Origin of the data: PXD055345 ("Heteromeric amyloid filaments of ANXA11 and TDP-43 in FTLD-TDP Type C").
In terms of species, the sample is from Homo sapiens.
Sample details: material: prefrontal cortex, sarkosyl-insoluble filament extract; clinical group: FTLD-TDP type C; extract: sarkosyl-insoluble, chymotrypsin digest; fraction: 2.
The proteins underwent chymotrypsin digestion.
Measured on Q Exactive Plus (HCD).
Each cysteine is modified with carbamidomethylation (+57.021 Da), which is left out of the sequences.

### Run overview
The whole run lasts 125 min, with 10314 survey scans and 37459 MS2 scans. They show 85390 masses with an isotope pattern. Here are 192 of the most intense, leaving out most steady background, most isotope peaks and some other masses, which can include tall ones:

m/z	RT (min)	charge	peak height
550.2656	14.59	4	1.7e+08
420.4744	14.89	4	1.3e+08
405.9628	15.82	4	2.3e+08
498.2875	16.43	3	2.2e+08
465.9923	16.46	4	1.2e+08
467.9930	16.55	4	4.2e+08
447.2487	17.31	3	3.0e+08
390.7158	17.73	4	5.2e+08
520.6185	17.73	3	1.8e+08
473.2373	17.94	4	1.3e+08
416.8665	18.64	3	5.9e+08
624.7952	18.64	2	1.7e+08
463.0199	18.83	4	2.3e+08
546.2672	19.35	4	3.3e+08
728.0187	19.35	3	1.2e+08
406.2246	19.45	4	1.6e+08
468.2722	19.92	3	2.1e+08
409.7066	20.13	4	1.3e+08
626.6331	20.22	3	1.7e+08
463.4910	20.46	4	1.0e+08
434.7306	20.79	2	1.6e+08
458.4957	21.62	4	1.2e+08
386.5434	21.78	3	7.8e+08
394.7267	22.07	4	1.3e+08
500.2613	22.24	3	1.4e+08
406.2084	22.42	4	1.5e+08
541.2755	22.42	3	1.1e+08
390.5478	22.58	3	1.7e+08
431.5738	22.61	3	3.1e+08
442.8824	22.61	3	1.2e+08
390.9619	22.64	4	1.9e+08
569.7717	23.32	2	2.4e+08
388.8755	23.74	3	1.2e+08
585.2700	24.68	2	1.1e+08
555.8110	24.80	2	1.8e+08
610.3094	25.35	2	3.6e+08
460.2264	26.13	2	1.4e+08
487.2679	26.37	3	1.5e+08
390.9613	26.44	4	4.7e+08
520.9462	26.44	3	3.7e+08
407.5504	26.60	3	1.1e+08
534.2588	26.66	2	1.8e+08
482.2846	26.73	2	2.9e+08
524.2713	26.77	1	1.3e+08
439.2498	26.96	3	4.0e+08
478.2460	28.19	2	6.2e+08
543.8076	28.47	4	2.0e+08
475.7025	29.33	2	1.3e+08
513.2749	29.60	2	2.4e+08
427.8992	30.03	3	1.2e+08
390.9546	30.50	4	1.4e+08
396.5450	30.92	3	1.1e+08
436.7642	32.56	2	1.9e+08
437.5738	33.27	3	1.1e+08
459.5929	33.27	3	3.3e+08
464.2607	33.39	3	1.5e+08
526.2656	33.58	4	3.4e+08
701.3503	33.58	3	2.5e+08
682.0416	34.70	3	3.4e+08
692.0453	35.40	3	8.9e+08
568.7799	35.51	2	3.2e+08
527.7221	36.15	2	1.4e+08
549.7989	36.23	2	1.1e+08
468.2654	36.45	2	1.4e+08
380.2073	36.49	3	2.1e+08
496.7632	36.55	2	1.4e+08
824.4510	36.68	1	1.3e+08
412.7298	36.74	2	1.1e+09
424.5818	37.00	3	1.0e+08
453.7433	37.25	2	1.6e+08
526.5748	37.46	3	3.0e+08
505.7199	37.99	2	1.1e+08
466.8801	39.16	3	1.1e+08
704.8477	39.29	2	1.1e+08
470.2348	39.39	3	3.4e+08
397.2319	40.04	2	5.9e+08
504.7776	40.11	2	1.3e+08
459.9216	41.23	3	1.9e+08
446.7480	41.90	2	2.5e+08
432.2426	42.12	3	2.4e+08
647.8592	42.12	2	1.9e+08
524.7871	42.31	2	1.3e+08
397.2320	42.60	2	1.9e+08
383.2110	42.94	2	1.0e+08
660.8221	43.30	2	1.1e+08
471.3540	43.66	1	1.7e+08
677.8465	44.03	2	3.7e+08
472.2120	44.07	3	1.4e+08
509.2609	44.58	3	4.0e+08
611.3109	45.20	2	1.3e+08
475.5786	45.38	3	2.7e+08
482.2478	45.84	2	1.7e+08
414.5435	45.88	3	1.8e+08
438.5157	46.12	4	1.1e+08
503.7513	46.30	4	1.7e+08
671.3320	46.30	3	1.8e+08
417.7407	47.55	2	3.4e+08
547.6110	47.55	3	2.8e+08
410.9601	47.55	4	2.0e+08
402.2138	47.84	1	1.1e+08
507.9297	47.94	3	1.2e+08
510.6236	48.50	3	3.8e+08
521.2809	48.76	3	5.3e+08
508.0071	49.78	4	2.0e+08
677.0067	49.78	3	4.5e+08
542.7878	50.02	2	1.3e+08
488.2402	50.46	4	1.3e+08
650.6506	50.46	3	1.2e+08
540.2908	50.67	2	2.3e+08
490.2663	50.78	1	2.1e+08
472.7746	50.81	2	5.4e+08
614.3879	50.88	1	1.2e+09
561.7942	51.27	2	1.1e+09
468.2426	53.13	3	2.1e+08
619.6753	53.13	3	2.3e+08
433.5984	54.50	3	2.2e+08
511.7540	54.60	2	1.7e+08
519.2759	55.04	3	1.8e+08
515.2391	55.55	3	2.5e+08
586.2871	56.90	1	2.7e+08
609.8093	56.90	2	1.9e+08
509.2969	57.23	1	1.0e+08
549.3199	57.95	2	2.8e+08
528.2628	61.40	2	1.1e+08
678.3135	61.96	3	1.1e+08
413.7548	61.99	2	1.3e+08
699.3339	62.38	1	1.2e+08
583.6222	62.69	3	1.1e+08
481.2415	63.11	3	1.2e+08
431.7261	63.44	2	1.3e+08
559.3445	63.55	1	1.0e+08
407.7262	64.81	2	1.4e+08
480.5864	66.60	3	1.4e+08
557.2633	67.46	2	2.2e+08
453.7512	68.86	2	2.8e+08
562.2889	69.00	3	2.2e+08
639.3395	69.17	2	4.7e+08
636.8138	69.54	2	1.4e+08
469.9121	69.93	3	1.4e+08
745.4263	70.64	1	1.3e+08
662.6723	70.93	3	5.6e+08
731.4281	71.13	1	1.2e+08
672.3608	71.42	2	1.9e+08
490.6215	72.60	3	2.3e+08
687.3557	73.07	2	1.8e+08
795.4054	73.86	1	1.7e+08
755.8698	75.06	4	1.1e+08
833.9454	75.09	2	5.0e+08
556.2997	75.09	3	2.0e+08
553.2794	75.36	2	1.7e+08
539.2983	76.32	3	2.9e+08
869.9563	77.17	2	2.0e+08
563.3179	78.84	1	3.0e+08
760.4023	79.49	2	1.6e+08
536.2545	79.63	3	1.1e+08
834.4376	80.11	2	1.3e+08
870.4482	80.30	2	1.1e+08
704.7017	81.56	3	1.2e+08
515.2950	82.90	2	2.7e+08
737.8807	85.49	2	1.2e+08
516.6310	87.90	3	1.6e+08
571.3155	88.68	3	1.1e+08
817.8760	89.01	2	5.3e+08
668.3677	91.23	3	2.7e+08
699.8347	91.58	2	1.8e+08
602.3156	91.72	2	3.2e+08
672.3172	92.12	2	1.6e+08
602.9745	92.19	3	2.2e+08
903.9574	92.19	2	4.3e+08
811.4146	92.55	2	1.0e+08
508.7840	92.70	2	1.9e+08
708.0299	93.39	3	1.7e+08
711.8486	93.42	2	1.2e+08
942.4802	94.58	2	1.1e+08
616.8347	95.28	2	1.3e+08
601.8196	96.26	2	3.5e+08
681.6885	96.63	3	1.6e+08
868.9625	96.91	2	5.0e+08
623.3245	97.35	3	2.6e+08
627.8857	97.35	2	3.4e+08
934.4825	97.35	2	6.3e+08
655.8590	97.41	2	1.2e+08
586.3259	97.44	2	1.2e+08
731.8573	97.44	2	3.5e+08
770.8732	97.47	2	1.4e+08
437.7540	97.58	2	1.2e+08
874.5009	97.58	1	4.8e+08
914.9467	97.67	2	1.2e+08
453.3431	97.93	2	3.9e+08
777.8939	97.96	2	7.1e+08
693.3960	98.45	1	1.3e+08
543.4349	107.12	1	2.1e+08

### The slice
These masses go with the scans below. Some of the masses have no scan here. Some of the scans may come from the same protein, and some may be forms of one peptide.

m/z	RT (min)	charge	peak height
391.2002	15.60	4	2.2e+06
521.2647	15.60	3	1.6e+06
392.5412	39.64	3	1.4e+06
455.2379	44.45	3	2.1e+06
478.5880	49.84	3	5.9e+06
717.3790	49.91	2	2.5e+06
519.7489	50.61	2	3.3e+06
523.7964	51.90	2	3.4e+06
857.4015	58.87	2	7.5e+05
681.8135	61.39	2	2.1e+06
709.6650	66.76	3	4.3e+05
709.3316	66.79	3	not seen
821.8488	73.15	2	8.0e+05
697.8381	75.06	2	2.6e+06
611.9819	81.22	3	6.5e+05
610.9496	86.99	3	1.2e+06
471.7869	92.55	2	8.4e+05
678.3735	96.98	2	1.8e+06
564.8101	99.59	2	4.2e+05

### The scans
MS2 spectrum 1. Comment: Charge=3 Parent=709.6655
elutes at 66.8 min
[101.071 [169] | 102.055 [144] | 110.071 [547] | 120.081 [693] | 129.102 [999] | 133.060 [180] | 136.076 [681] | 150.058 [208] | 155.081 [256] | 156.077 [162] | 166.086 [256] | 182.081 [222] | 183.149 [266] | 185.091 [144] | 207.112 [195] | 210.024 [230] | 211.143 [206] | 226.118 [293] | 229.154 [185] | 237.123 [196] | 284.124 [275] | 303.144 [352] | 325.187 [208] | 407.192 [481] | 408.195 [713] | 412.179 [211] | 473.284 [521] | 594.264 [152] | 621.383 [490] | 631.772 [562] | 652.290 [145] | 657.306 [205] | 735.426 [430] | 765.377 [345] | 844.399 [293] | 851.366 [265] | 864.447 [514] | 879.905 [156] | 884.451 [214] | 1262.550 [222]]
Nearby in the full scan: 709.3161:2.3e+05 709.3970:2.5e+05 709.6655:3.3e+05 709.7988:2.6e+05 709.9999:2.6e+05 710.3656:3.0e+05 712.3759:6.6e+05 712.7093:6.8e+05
Peptide call: KYDGSTIVPGEQGAEYQHF at M+1
Assignment confidence: very likely
From: Coactosin-like protein (COTL1, Q14019)
Fragment ions: 120.081 is imm. F | 136.076 is imm. Y | 631.772 is y11^2 | 110.071 is imm. H | 864.447 is b8 | 407.192 is b3 | 303.144 is y2 | 765.377 is b7 | 284.124 is internal-PGE | 851.366 is y7 | 155.081 is internal-PG | 166.086 is y1 | 1262.550 is y11 | 412.179 is internal-PGEQ | 101.071 is imm. Q | 594.264 is y4 | 652.290 is b6 | 102.055 is imm. E

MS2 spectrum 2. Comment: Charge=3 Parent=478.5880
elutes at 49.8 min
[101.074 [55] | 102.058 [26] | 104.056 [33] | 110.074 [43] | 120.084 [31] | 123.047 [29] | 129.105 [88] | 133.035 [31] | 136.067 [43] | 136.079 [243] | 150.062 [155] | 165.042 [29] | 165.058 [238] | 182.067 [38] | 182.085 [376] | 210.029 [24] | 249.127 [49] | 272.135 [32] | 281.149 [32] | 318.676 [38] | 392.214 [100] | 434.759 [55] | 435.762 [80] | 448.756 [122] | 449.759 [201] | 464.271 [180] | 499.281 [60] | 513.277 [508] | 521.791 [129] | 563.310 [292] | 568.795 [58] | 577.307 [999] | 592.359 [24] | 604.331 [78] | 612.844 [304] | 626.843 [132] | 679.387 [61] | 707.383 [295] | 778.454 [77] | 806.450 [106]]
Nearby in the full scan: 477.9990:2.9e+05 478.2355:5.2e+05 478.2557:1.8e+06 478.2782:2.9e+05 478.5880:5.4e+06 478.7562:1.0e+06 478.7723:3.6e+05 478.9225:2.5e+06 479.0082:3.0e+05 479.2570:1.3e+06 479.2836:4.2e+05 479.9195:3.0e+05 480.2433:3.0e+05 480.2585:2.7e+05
Peptide call: RDGRVAQLEQVY
Assignment confidence: near certain
From: Small nuclear ribonucleoprotein Sm D3 (SNRPD3, P62318)
Fragment ions: 577.307 is b10^2 | 513.277 is b9^2 | 626.843 is b11^2 | 448.756 is b8^2 | 392.214 is b7^2 | 568.795 is b10-NH3^2 | 281.149 is y2 | 272.135 is b2

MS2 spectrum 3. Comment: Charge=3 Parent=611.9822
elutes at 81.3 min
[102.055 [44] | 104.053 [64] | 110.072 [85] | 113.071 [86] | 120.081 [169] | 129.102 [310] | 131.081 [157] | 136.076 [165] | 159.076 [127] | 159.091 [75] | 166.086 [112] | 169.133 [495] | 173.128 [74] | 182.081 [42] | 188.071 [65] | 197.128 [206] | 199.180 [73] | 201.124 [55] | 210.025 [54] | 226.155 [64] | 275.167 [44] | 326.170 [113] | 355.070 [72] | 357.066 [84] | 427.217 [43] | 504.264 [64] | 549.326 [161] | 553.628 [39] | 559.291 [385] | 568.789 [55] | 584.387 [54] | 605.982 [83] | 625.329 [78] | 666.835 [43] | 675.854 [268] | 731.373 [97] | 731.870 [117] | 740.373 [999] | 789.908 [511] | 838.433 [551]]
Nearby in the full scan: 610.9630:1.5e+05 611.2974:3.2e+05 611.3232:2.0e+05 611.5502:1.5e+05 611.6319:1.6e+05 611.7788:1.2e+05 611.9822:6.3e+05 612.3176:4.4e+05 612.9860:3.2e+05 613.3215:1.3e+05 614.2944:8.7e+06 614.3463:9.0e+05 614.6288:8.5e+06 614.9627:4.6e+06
Peptide call: GTPVETIELTEDRRAF
Assignment confidence: near certain
From: Multifunctional protein CAD (CAD, P27708)
Fragment ions: 740.373 is y12^2 | 838.433 is y14^2 | 789.908 is y13^2 | 169.133 is internal-PV-CO | 559.291 is y14^3 | 675.854 is y11^2 | 197.128 is internal-PV | 120.081 is imm. F | 549.326 is y4 | 131.081 is a2 | 159.076 is b2 | 731.870 is y12-H2O^2 M+1 | 326.170 is internal-PVE | 166.086 is y1 | 731.373 is y12-H2O^2 | 605.982 is p-H2O^3 | 625.329 is y10^2 | 504.264 is y8^2 | 568.789 is y9^2 | 275.167 is y4^2 | 102.055 is imm. E | 427.217 is internal-TPVE

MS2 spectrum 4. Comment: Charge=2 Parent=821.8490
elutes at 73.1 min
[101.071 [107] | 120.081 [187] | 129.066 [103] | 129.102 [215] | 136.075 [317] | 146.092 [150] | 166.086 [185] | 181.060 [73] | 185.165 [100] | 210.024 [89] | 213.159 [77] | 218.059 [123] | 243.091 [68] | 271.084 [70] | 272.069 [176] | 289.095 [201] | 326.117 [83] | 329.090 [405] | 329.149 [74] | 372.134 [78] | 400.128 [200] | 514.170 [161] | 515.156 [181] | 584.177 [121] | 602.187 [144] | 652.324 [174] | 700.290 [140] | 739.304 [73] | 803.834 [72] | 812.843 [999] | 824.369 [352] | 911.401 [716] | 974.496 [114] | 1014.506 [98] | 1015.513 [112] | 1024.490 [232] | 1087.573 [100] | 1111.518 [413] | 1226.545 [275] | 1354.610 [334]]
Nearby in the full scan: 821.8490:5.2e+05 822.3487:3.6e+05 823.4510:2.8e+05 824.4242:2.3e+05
Peptide call: QCGADSLSGDRLGCF
Assignment confidence: near certain
From: Histone deacetylase 2 (HDAC2, Q92769)
Fragment ions: 812.843 is p-H2O^2 | 911.401 is y8 | 1111.518 is y10 | 329.090 is b3-NH3 | 824.369 is y7 | 1354.610 is y13 | 1226.545 is y11 | 1024.490 is y9 | 289.095 is b2 | 400.128 is b4-NH3 | 120.081 is imm. F | 166.086 is y1 | 515.156 is b5-NH3 | 272.069 is b2-NH3 | 652.324 is y5 | 514.170 is b5-H2O | 602.187 is b6-NH3 | 218.059 is internal-CG | 101.071 is a1 | 129.066 is internal-GA | 326.117 is y2 | 739.304 is b14^2 | 271.084 is b2-H2O

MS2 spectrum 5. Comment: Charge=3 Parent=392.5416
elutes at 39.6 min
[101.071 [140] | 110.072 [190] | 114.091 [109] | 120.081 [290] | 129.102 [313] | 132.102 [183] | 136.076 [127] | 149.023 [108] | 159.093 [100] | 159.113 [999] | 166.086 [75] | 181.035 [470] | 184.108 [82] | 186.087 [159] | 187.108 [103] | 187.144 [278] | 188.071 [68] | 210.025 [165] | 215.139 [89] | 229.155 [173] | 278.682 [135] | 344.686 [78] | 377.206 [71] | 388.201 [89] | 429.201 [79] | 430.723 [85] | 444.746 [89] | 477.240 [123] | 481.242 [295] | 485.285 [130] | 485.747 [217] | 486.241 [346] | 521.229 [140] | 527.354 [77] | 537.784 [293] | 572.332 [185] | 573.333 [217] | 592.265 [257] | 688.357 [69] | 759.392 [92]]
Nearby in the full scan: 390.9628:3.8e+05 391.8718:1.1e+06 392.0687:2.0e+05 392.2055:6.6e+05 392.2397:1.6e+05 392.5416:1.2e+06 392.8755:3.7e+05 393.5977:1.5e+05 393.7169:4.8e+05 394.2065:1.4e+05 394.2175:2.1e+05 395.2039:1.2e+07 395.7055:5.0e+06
Peptide call: TIRNVARCW
Assignment confidence: near certain
From: Histone deacetylase 2 (HDAC2, Q92769) (or a close relative)
Fragment ions: 481.242 is y7^2 | 537.784 is y8^2 | 187.144 is a2 | 592.265 is y4 | 521.229 is y3 | 485.285 is b4 | 159.093 is imm. W | 215.139 is b2

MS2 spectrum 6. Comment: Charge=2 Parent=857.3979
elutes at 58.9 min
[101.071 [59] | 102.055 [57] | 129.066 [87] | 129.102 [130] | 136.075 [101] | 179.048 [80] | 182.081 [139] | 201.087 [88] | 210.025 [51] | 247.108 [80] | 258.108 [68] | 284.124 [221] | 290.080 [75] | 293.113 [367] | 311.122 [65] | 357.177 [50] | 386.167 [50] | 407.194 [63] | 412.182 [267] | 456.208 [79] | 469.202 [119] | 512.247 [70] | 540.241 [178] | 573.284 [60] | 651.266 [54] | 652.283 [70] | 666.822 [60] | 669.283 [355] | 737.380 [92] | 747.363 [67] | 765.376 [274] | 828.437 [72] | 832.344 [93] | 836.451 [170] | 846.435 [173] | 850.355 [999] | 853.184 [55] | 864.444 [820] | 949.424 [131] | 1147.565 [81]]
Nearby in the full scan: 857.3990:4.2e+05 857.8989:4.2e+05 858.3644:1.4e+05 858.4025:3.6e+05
Peptide call: KYDGSTIVPGEQGAEY
Assignment confidence: near certain
From: Coactosin-like protein (COTL1, Q14019)
Fragment ions: 850.355 is y8 | 864.444 is b8 | 293.113 is y2-H2O | 765.376 is b7 | 412.182 is internal-PGEQ | 284.124 is internal-PGE | 540.241 is internal-PGEQGA | 846.435 is b8-H2O | 836.451 is a8 | 182.081 is y1 | 949.424 is y9 | 469.202 is internal-PGEQG | 136.075 is imm. Y | 832.344 is y8-H2O | 737.380 is a7 | 201.087 is internal-AE | 129.066 is internal-GA | 1147.565 is b11 | 652.283 is b6 | 258.108 is internal-EQ | 747.363 is b7-H2O | 311.122 is y2 | 407.194 is b3 | 666.822 is b13^2 | 101.071 is imm. Q | 102.055 is imm. E | 386.167 is internal-EQGA

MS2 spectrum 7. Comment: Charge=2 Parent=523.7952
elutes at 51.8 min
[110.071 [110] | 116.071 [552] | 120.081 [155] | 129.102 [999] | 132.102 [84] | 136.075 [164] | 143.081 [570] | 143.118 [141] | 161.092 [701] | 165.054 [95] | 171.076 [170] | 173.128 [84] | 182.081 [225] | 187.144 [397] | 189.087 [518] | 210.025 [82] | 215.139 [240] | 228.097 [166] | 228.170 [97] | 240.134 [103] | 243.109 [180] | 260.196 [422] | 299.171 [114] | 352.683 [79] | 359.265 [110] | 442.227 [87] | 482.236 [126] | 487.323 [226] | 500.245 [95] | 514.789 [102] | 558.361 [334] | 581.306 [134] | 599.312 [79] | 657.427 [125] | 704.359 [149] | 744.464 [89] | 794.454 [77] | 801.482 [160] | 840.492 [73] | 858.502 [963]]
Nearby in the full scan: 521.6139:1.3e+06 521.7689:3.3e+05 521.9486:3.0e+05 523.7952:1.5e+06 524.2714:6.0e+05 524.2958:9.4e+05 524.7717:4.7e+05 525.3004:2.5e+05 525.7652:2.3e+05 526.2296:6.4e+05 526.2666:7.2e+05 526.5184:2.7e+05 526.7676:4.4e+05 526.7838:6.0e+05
Peptide call: STGGSVAGAVKL
Assignment confidence: near certain
From: Histone deacetylase 2 (HDAC2, Q92769)
Fragment ions: 858.502 is y10 | 161.092 is a2 | 189.087 is b2 | 260.196 is y2 | 558.361 is y6 | 487.323 is y5 | 171.076 is b2-H2O | 228.097 is b3-H2O | 801.482 is y9 | 657.427 is y7 | 299.171 is internal-VAGA | 359.265 is y3 | 514.789 is p-H2O^2 | 228.170 is internal-VK | 744.464 is y8 | 132.102 is y1 | 840.492 is y10-H2O

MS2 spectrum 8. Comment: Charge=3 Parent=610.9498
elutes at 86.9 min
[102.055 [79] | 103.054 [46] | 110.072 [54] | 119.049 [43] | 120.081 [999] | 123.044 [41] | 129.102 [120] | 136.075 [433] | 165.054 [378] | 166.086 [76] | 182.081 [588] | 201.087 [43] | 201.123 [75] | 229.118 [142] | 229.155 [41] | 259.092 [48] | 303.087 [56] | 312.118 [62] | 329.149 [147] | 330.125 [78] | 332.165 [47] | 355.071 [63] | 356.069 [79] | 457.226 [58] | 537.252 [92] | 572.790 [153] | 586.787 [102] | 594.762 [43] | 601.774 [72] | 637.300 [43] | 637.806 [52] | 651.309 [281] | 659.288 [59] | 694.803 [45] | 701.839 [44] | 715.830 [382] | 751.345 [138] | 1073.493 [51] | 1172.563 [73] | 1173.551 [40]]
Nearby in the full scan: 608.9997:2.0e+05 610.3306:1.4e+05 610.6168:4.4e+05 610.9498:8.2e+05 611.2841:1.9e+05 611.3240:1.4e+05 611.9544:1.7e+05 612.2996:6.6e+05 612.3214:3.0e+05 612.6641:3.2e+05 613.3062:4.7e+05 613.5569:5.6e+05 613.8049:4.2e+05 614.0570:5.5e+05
Peptide call: IDIDIHHGDGVEEAFY at M+1
Assignment confidence: near certain
From: Histone deacetylase 2 (HDAC2, Q92769) (or a close relative)
Fragment ions: 120.081 is imm. F | 182.081 is y1 | 136.075 is imm. Y | 715.830 is b13^2 | 651.309 is b12^2 | 329.149 is y2 | 229.118 is b2 | 751.345 is b14^2 | 586.787 is b11^2 | 537.252 is b10^2 | 102.055 is imm. E | 201.123 is a2 | 1172.563 is b11 | 457.226 is b4 | 110.072 is imm. H | 1073.493 is b10 | 259.092 is internal-EE | 201.087 is internal-EA

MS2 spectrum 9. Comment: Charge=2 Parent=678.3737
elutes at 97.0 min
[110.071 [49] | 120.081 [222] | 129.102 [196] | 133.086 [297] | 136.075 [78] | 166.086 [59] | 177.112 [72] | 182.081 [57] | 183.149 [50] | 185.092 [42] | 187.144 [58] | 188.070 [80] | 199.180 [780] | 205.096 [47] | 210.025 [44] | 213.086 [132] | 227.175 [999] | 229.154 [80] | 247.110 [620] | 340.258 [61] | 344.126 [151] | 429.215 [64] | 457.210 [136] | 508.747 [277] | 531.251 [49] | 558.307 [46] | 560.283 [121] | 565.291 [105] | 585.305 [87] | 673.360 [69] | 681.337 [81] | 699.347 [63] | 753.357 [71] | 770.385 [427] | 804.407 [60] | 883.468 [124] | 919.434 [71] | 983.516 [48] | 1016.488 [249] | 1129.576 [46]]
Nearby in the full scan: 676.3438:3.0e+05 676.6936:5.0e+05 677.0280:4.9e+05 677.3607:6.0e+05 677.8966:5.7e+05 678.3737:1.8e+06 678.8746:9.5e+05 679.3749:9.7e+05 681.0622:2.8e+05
Peptide call: LILPDMLKNAPM
Assignment confidence: near certain
From: Small nuclear ribonucleoprotein Sm D3 (SNRPD3, P62318)
Fragment ions: 227.175 is b2 | 199.180 is a2 | 247.110 is y2 | 508.747 is y9^2 | 1016.488 is y9 | 344.126 is internal-PDM | 457.210 is internal-LPDM | 213.086 is internal-PD | 560.283 is y5 | 565.291 is y10^2 | 585.305 is internal-PDMLK | 919.434 is y8 | 699.347 is internal-PDMLKN | 340.258 is b3 | 804.407 is y7 | 1129.576 is y10 | 185.092 is internal-PD-CO

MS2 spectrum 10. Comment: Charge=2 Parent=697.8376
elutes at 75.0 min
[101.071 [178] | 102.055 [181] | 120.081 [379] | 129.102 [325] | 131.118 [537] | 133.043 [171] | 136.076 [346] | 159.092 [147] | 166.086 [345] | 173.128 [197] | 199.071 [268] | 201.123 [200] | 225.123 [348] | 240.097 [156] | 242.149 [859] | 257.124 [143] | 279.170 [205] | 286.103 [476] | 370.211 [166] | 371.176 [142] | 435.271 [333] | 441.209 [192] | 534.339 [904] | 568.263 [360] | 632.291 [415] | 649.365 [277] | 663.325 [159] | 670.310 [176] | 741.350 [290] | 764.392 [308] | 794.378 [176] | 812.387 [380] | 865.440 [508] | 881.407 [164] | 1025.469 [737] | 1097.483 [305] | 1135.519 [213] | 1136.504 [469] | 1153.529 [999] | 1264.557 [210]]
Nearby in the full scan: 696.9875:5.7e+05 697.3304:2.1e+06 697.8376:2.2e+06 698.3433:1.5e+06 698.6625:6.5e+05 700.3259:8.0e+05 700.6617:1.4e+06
Peptide call: IQQCTDDVRLF
Assignment confidence: near certain
From: Coactosin-like protein (COTL1, Q14019)
Fragment ions: 1153.529 is y9 | 534.339 is y4 | 242.149 is b2 | 1025.469 is y8 | 865.440 is y7 | 1136.504 is y9-NH3 | 632.291 is y10-H2O^2 | 120.081 is imm. F | 568.263 is y9-H2O^2 | 225.123 is b2-NH3 | 166.086 is y1 | 435.271 is y3 | 764.392 is y6 | 649.365 is y5 | 1135.519 is y9-H2O | 1264.557 is y10-NH3 | 279.170 is y2 | 101.071 is imm. Q | 133.043 is imm. C(cam) | 370.211 is b3 | 257.124 is internal-QQ

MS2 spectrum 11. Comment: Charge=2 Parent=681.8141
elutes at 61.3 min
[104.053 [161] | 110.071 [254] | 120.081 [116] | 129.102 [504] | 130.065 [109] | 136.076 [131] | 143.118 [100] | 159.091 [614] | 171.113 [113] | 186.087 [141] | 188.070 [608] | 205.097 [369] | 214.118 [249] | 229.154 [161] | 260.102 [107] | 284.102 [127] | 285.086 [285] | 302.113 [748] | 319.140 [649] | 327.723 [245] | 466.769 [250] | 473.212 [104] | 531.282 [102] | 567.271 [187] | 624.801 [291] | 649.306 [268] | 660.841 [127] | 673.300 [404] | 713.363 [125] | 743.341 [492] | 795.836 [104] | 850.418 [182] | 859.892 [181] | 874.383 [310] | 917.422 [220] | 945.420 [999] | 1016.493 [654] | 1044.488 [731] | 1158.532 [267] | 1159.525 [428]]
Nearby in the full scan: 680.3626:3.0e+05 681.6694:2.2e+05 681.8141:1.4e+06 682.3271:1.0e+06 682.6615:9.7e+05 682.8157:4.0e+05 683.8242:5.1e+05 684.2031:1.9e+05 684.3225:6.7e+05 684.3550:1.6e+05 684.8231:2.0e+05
Peptide call: NRQQTDMAVNW
Assignment confidence: near certain
From: Histone deacetylase 2 (HDAC2, Q92769)
Fragment ions: 945.420 is b8 | 302.113 is y2-NH3 | 1044.488 is b9 | 1016.493 is a9 | 319.140 is y2 | 159.091 is imm. W | 743.341 is b6 | 673.300 is p-NH3^2 | 205.097 is y1 | 874.383 is b7 | 1158.532 is b10 | 214.118 is internal-VN | 917.422 is a8 | 104.053 is imm. M | 171.113 is internal-AV | 473.212 is b8^2 | 143.118 is internal-AV-CO

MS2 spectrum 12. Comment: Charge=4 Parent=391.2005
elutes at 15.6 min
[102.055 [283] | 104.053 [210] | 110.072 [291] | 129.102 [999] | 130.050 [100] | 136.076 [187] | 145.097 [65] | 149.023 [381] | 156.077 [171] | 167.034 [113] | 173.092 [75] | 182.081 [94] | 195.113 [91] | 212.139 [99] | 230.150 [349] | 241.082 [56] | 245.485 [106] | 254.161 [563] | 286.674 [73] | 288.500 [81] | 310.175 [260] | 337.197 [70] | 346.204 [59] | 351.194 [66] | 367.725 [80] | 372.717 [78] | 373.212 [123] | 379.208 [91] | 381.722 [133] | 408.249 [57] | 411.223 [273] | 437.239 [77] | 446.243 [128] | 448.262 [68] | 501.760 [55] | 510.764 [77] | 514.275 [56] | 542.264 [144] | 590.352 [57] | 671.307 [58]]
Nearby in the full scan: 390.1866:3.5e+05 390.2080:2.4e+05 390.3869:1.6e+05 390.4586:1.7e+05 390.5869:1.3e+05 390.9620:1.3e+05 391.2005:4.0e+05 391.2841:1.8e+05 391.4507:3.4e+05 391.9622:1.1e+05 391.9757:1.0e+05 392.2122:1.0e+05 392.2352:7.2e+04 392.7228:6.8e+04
Peptide call: RPHKATAEEMTKY
Assignment confidence: near certain
From: Histone deacetylase 2 (HDAC2, Q92769)
Fragment ions: 254.161 is b2 | 230.150 is internal-TK | 110.072 is imm. H | 102.055 is imm. E | 411.223 is y3 | 310.175 is y2 | 104.053 is imm. M | 136.076 is imm. Y | 542.264 is y4 | 381.722 is b7^2 | 446.243 is b8^2 | 373.212 is b3-H2O | 212.139 is internal-TK-H2O | 182.081 is y1 | 372.717 is b7-H2O^2 | 510.764 is b9^2 | 437.239 is b8-H2O^2 | 173.092 is internal-AT | 286.674 is b5-H2O^2 | 337.197 is b6-H2O^2 | 145.097 is internal-AT-CO | 346.204 is b6^2 | 671.307 is y5 | 590.352 is b5 | 501.760 is b9-H2O^2

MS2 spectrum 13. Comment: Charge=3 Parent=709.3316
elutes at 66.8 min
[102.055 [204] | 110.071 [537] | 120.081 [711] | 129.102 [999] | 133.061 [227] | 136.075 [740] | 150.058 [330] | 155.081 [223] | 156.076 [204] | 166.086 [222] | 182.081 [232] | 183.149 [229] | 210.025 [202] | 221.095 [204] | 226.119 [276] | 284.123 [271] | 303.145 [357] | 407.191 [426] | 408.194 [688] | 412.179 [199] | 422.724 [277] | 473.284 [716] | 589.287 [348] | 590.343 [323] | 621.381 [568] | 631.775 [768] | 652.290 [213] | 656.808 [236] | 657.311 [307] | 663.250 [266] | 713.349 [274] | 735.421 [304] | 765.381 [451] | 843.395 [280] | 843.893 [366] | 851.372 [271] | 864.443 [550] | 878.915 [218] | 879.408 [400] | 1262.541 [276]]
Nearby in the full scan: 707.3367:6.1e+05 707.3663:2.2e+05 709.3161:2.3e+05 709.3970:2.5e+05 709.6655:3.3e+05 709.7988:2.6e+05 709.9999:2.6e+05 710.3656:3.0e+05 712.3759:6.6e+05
Against scan 6, the neutral mass is about 412.19 Da heavier. Shared peaks include scan 6's b3, b6, b7 and b8. Moved by the same mass: that scan's y8 to 1262.541 (y11 here).
Peptide call: KYDGSTIVPGEQGAEYQHF
Assignment confidence: very likely
From: Coactosin-like protein (COTL1, Q14019)
Fragment ions: 631.775 is y11^2 | 136.075 is imm. Y | 120.081 is imm. F | 864.443 is b8 | 110.071 is imm. H | 765.381 is b7 | 407.191 is b3 | 303.145 is y2 | 1262.541 is y11 | 284.123 is internal-PGE | 851.372 is y7 | 166.086 is y1 | 652.290 is b6 | 102.055 is imm. E | 412.179 is internal-PGEQ

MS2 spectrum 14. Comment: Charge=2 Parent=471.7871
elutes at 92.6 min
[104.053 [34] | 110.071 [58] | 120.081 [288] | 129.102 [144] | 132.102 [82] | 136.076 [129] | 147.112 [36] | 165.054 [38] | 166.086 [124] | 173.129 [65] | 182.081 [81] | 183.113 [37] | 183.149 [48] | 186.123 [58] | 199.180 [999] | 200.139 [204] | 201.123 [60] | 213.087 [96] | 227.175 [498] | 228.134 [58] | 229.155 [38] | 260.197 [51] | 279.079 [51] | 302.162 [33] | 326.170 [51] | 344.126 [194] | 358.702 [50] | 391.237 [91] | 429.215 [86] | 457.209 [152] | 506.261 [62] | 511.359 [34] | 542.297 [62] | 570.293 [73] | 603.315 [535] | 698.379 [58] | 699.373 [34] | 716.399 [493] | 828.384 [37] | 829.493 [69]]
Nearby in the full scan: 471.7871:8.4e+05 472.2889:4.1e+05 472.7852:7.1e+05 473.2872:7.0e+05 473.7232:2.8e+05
Relative to scan 9, the neutral mass is about 413.17 Da lighter. Recurring here: that scan's b2. Moved by the same mass, divided by the ion's charge: scan 9's y5 to 147.112 (y1 here), y7 to 391.237 (y3 here), y8 to 506.261 (y4 here), y9 to 603.315 (y5 here), y9^2 to 302.162 (y5^2 here).
Peptide call: LILPDMLK
Assignment confidence: near certain
From: Small nuclear ribonucleoprotein Sm D3 (SNRPD3, P62318)
Fragment ions: 199.180 is a2 | 603.315 is y5 | 227.175 is b2 | 716.399 is y6 | 344.126 is internal-PDM | 457.209 is internal-LPDM | 129.102 is y1-H2O | 213.087 is internal-PD | 391.237 is y3 | 506.261 is y4 | 260.197 is y2 | 326.170 is internal-LPD | 358.702 is y6^2 | 147.112 is y1 | 699.373 is y6-NH3 | 104.053 is imm. M | 302.162 is y5^2

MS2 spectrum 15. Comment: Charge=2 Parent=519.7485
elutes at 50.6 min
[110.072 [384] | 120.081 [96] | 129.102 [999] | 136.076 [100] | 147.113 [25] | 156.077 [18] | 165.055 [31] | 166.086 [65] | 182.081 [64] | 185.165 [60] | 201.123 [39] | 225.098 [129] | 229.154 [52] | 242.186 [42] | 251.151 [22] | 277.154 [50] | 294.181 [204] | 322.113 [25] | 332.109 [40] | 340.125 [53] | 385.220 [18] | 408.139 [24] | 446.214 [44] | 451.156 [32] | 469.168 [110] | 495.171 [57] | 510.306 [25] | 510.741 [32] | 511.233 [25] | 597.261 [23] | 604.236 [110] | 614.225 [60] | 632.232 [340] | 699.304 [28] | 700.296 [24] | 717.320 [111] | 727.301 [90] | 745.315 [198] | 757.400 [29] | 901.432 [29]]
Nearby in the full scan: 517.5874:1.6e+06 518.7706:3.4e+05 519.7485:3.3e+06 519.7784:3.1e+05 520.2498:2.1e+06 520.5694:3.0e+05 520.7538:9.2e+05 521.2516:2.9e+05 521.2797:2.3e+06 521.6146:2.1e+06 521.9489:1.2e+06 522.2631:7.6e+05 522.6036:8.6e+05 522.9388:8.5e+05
Peptide call: HSDEYIKF
Assignment confidence: near certain
From: Histone deacetylase 2 (HDAC2, Q92769)
Fragment ions: 110.072 is imm. H | 632.232 is b5 | 294.181 is y2 | 745.315 is b6 | 225.098 is b2 | 717.320 is a6 | 604.236 is a5 | 469.168 is b4 | 136.076 is imm. Y | 120.081 is imm. F | 727.301 is b6-H2O | 166.086 is y1 | 614.225 is b5-H2O | 495.171 is internal-SDEY | 340.125 is b3 | 277.154 is y2-NH3 | 242.186 is internal-IK | 332.109 is internal-SDE | 510.741 is p-H2O^2 | 451.156 is b4-H2O | 901.432 is y7 | 511.233 is p-NH3^2 | 322.113 is b3-H2O | 408.139 is internal-DEY

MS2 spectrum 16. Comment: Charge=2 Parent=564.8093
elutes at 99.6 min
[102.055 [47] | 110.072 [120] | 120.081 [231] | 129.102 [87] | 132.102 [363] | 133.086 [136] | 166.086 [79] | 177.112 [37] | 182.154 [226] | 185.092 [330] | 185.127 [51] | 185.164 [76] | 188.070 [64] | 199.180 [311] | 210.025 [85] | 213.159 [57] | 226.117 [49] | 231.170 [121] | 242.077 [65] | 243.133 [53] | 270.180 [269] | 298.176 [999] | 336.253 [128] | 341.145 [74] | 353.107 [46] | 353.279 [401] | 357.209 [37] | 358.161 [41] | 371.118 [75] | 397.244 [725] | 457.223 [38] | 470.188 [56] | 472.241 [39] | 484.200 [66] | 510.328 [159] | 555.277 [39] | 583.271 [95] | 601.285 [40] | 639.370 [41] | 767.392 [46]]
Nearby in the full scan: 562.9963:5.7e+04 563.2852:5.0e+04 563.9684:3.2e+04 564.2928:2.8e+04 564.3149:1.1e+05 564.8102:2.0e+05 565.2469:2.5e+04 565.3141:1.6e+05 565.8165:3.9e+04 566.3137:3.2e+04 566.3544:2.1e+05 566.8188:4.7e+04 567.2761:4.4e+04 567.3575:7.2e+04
Peptide call: [Acetyl]-AALVLEDGSVL
Assignment confidence: near certain
From: Multifunctional protein CAD (CAD, P27708)
Fragment ions: 298.176 is b3 | 397.244 is b4 | 132.102 is y1 | 185.092 is b2 | 270.180 is a3 | 510.328 is b5 | 231.170 is y2 | 213.159 is y2-H2O | 243.133 is internal-LE | 185.127 is internal-AL | 102.055 is imm. E | 358.161 is internal-LED | 639.370 is b6 | 601.285 is y6-H2O | 472.241 is y5-H2O | 357.209 is y4-H2O

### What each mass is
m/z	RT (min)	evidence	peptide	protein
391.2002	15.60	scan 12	RPHKATAEEMTKY	HDAC2
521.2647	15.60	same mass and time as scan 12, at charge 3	RPHKATAEEMTKY	HDAC2
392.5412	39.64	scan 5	TIRNVARCW	HDAC2 (or a close relative)
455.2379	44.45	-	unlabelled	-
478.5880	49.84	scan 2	RDGRVAQLEQVY	SNRPD3
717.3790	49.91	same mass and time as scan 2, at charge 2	RDGRVAQLEQVY	SNRPD3
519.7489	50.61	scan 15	HSDEYIKF	HDAC2
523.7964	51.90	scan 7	STGGSVAGAVKL	HDAC2
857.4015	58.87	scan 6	KYDGSTIVPGEQGAEY	COTL1
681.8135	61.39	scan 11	NRQQTDMAVNW	HDAC2
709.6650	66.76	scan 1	KYDGSTIVPGEQGAEYQHF at M+1	COTL1
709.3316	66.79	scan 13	KYDGSTIVPGEQGAEYQHF	COTL1
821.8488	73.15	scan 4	QCGADSLSGDRLGCF	HDAC2
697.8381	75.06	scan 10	IQQCTDDVRLF	COTL1
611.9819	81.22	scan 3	GTPVETIELTEDRRAF	CAD
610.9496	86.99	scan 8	IDIDIHHGDGVEEAFY at M+1	HDAC2 (or a close relative)
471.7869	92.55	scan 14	LILPDMLK	SNRPD3
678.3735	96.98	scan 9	LILPDMLKNAPM	SNRPD3
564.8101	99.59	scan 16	[Acetyl]-AALVLEDGSVL	CAD

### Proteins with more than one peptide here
- Scans 1, 6, 10 and 13: 3 peptides of Coactosin-like protein (COTL1, Q14019). These scans cover residues 30-59 of its 142 residues.
- Scans 2, 9 and 14: 3 peptides of Small nuclear ribonucleoprotein Sm D3 (SNRPD3, P62318). These scans cover residues 51-62 and 71-82 of its 126 residues.
- Scans 3 and 16: 2 peptides of Multifunctional protein CAD (CAD, P27708). These scans cover residues 2-12 and 503-518 of its 2225 residues.
- Scans 4, 5, 7, 8, 11, 12 and 15: 7 peptides of Histone deacetylase 2 (HDAC2, Q92769). These scans cover residues 56-76, 114-136, 174-189, 261-275 and 305-313 of its 488 residues. 2 of the peptides could also come from a close relative.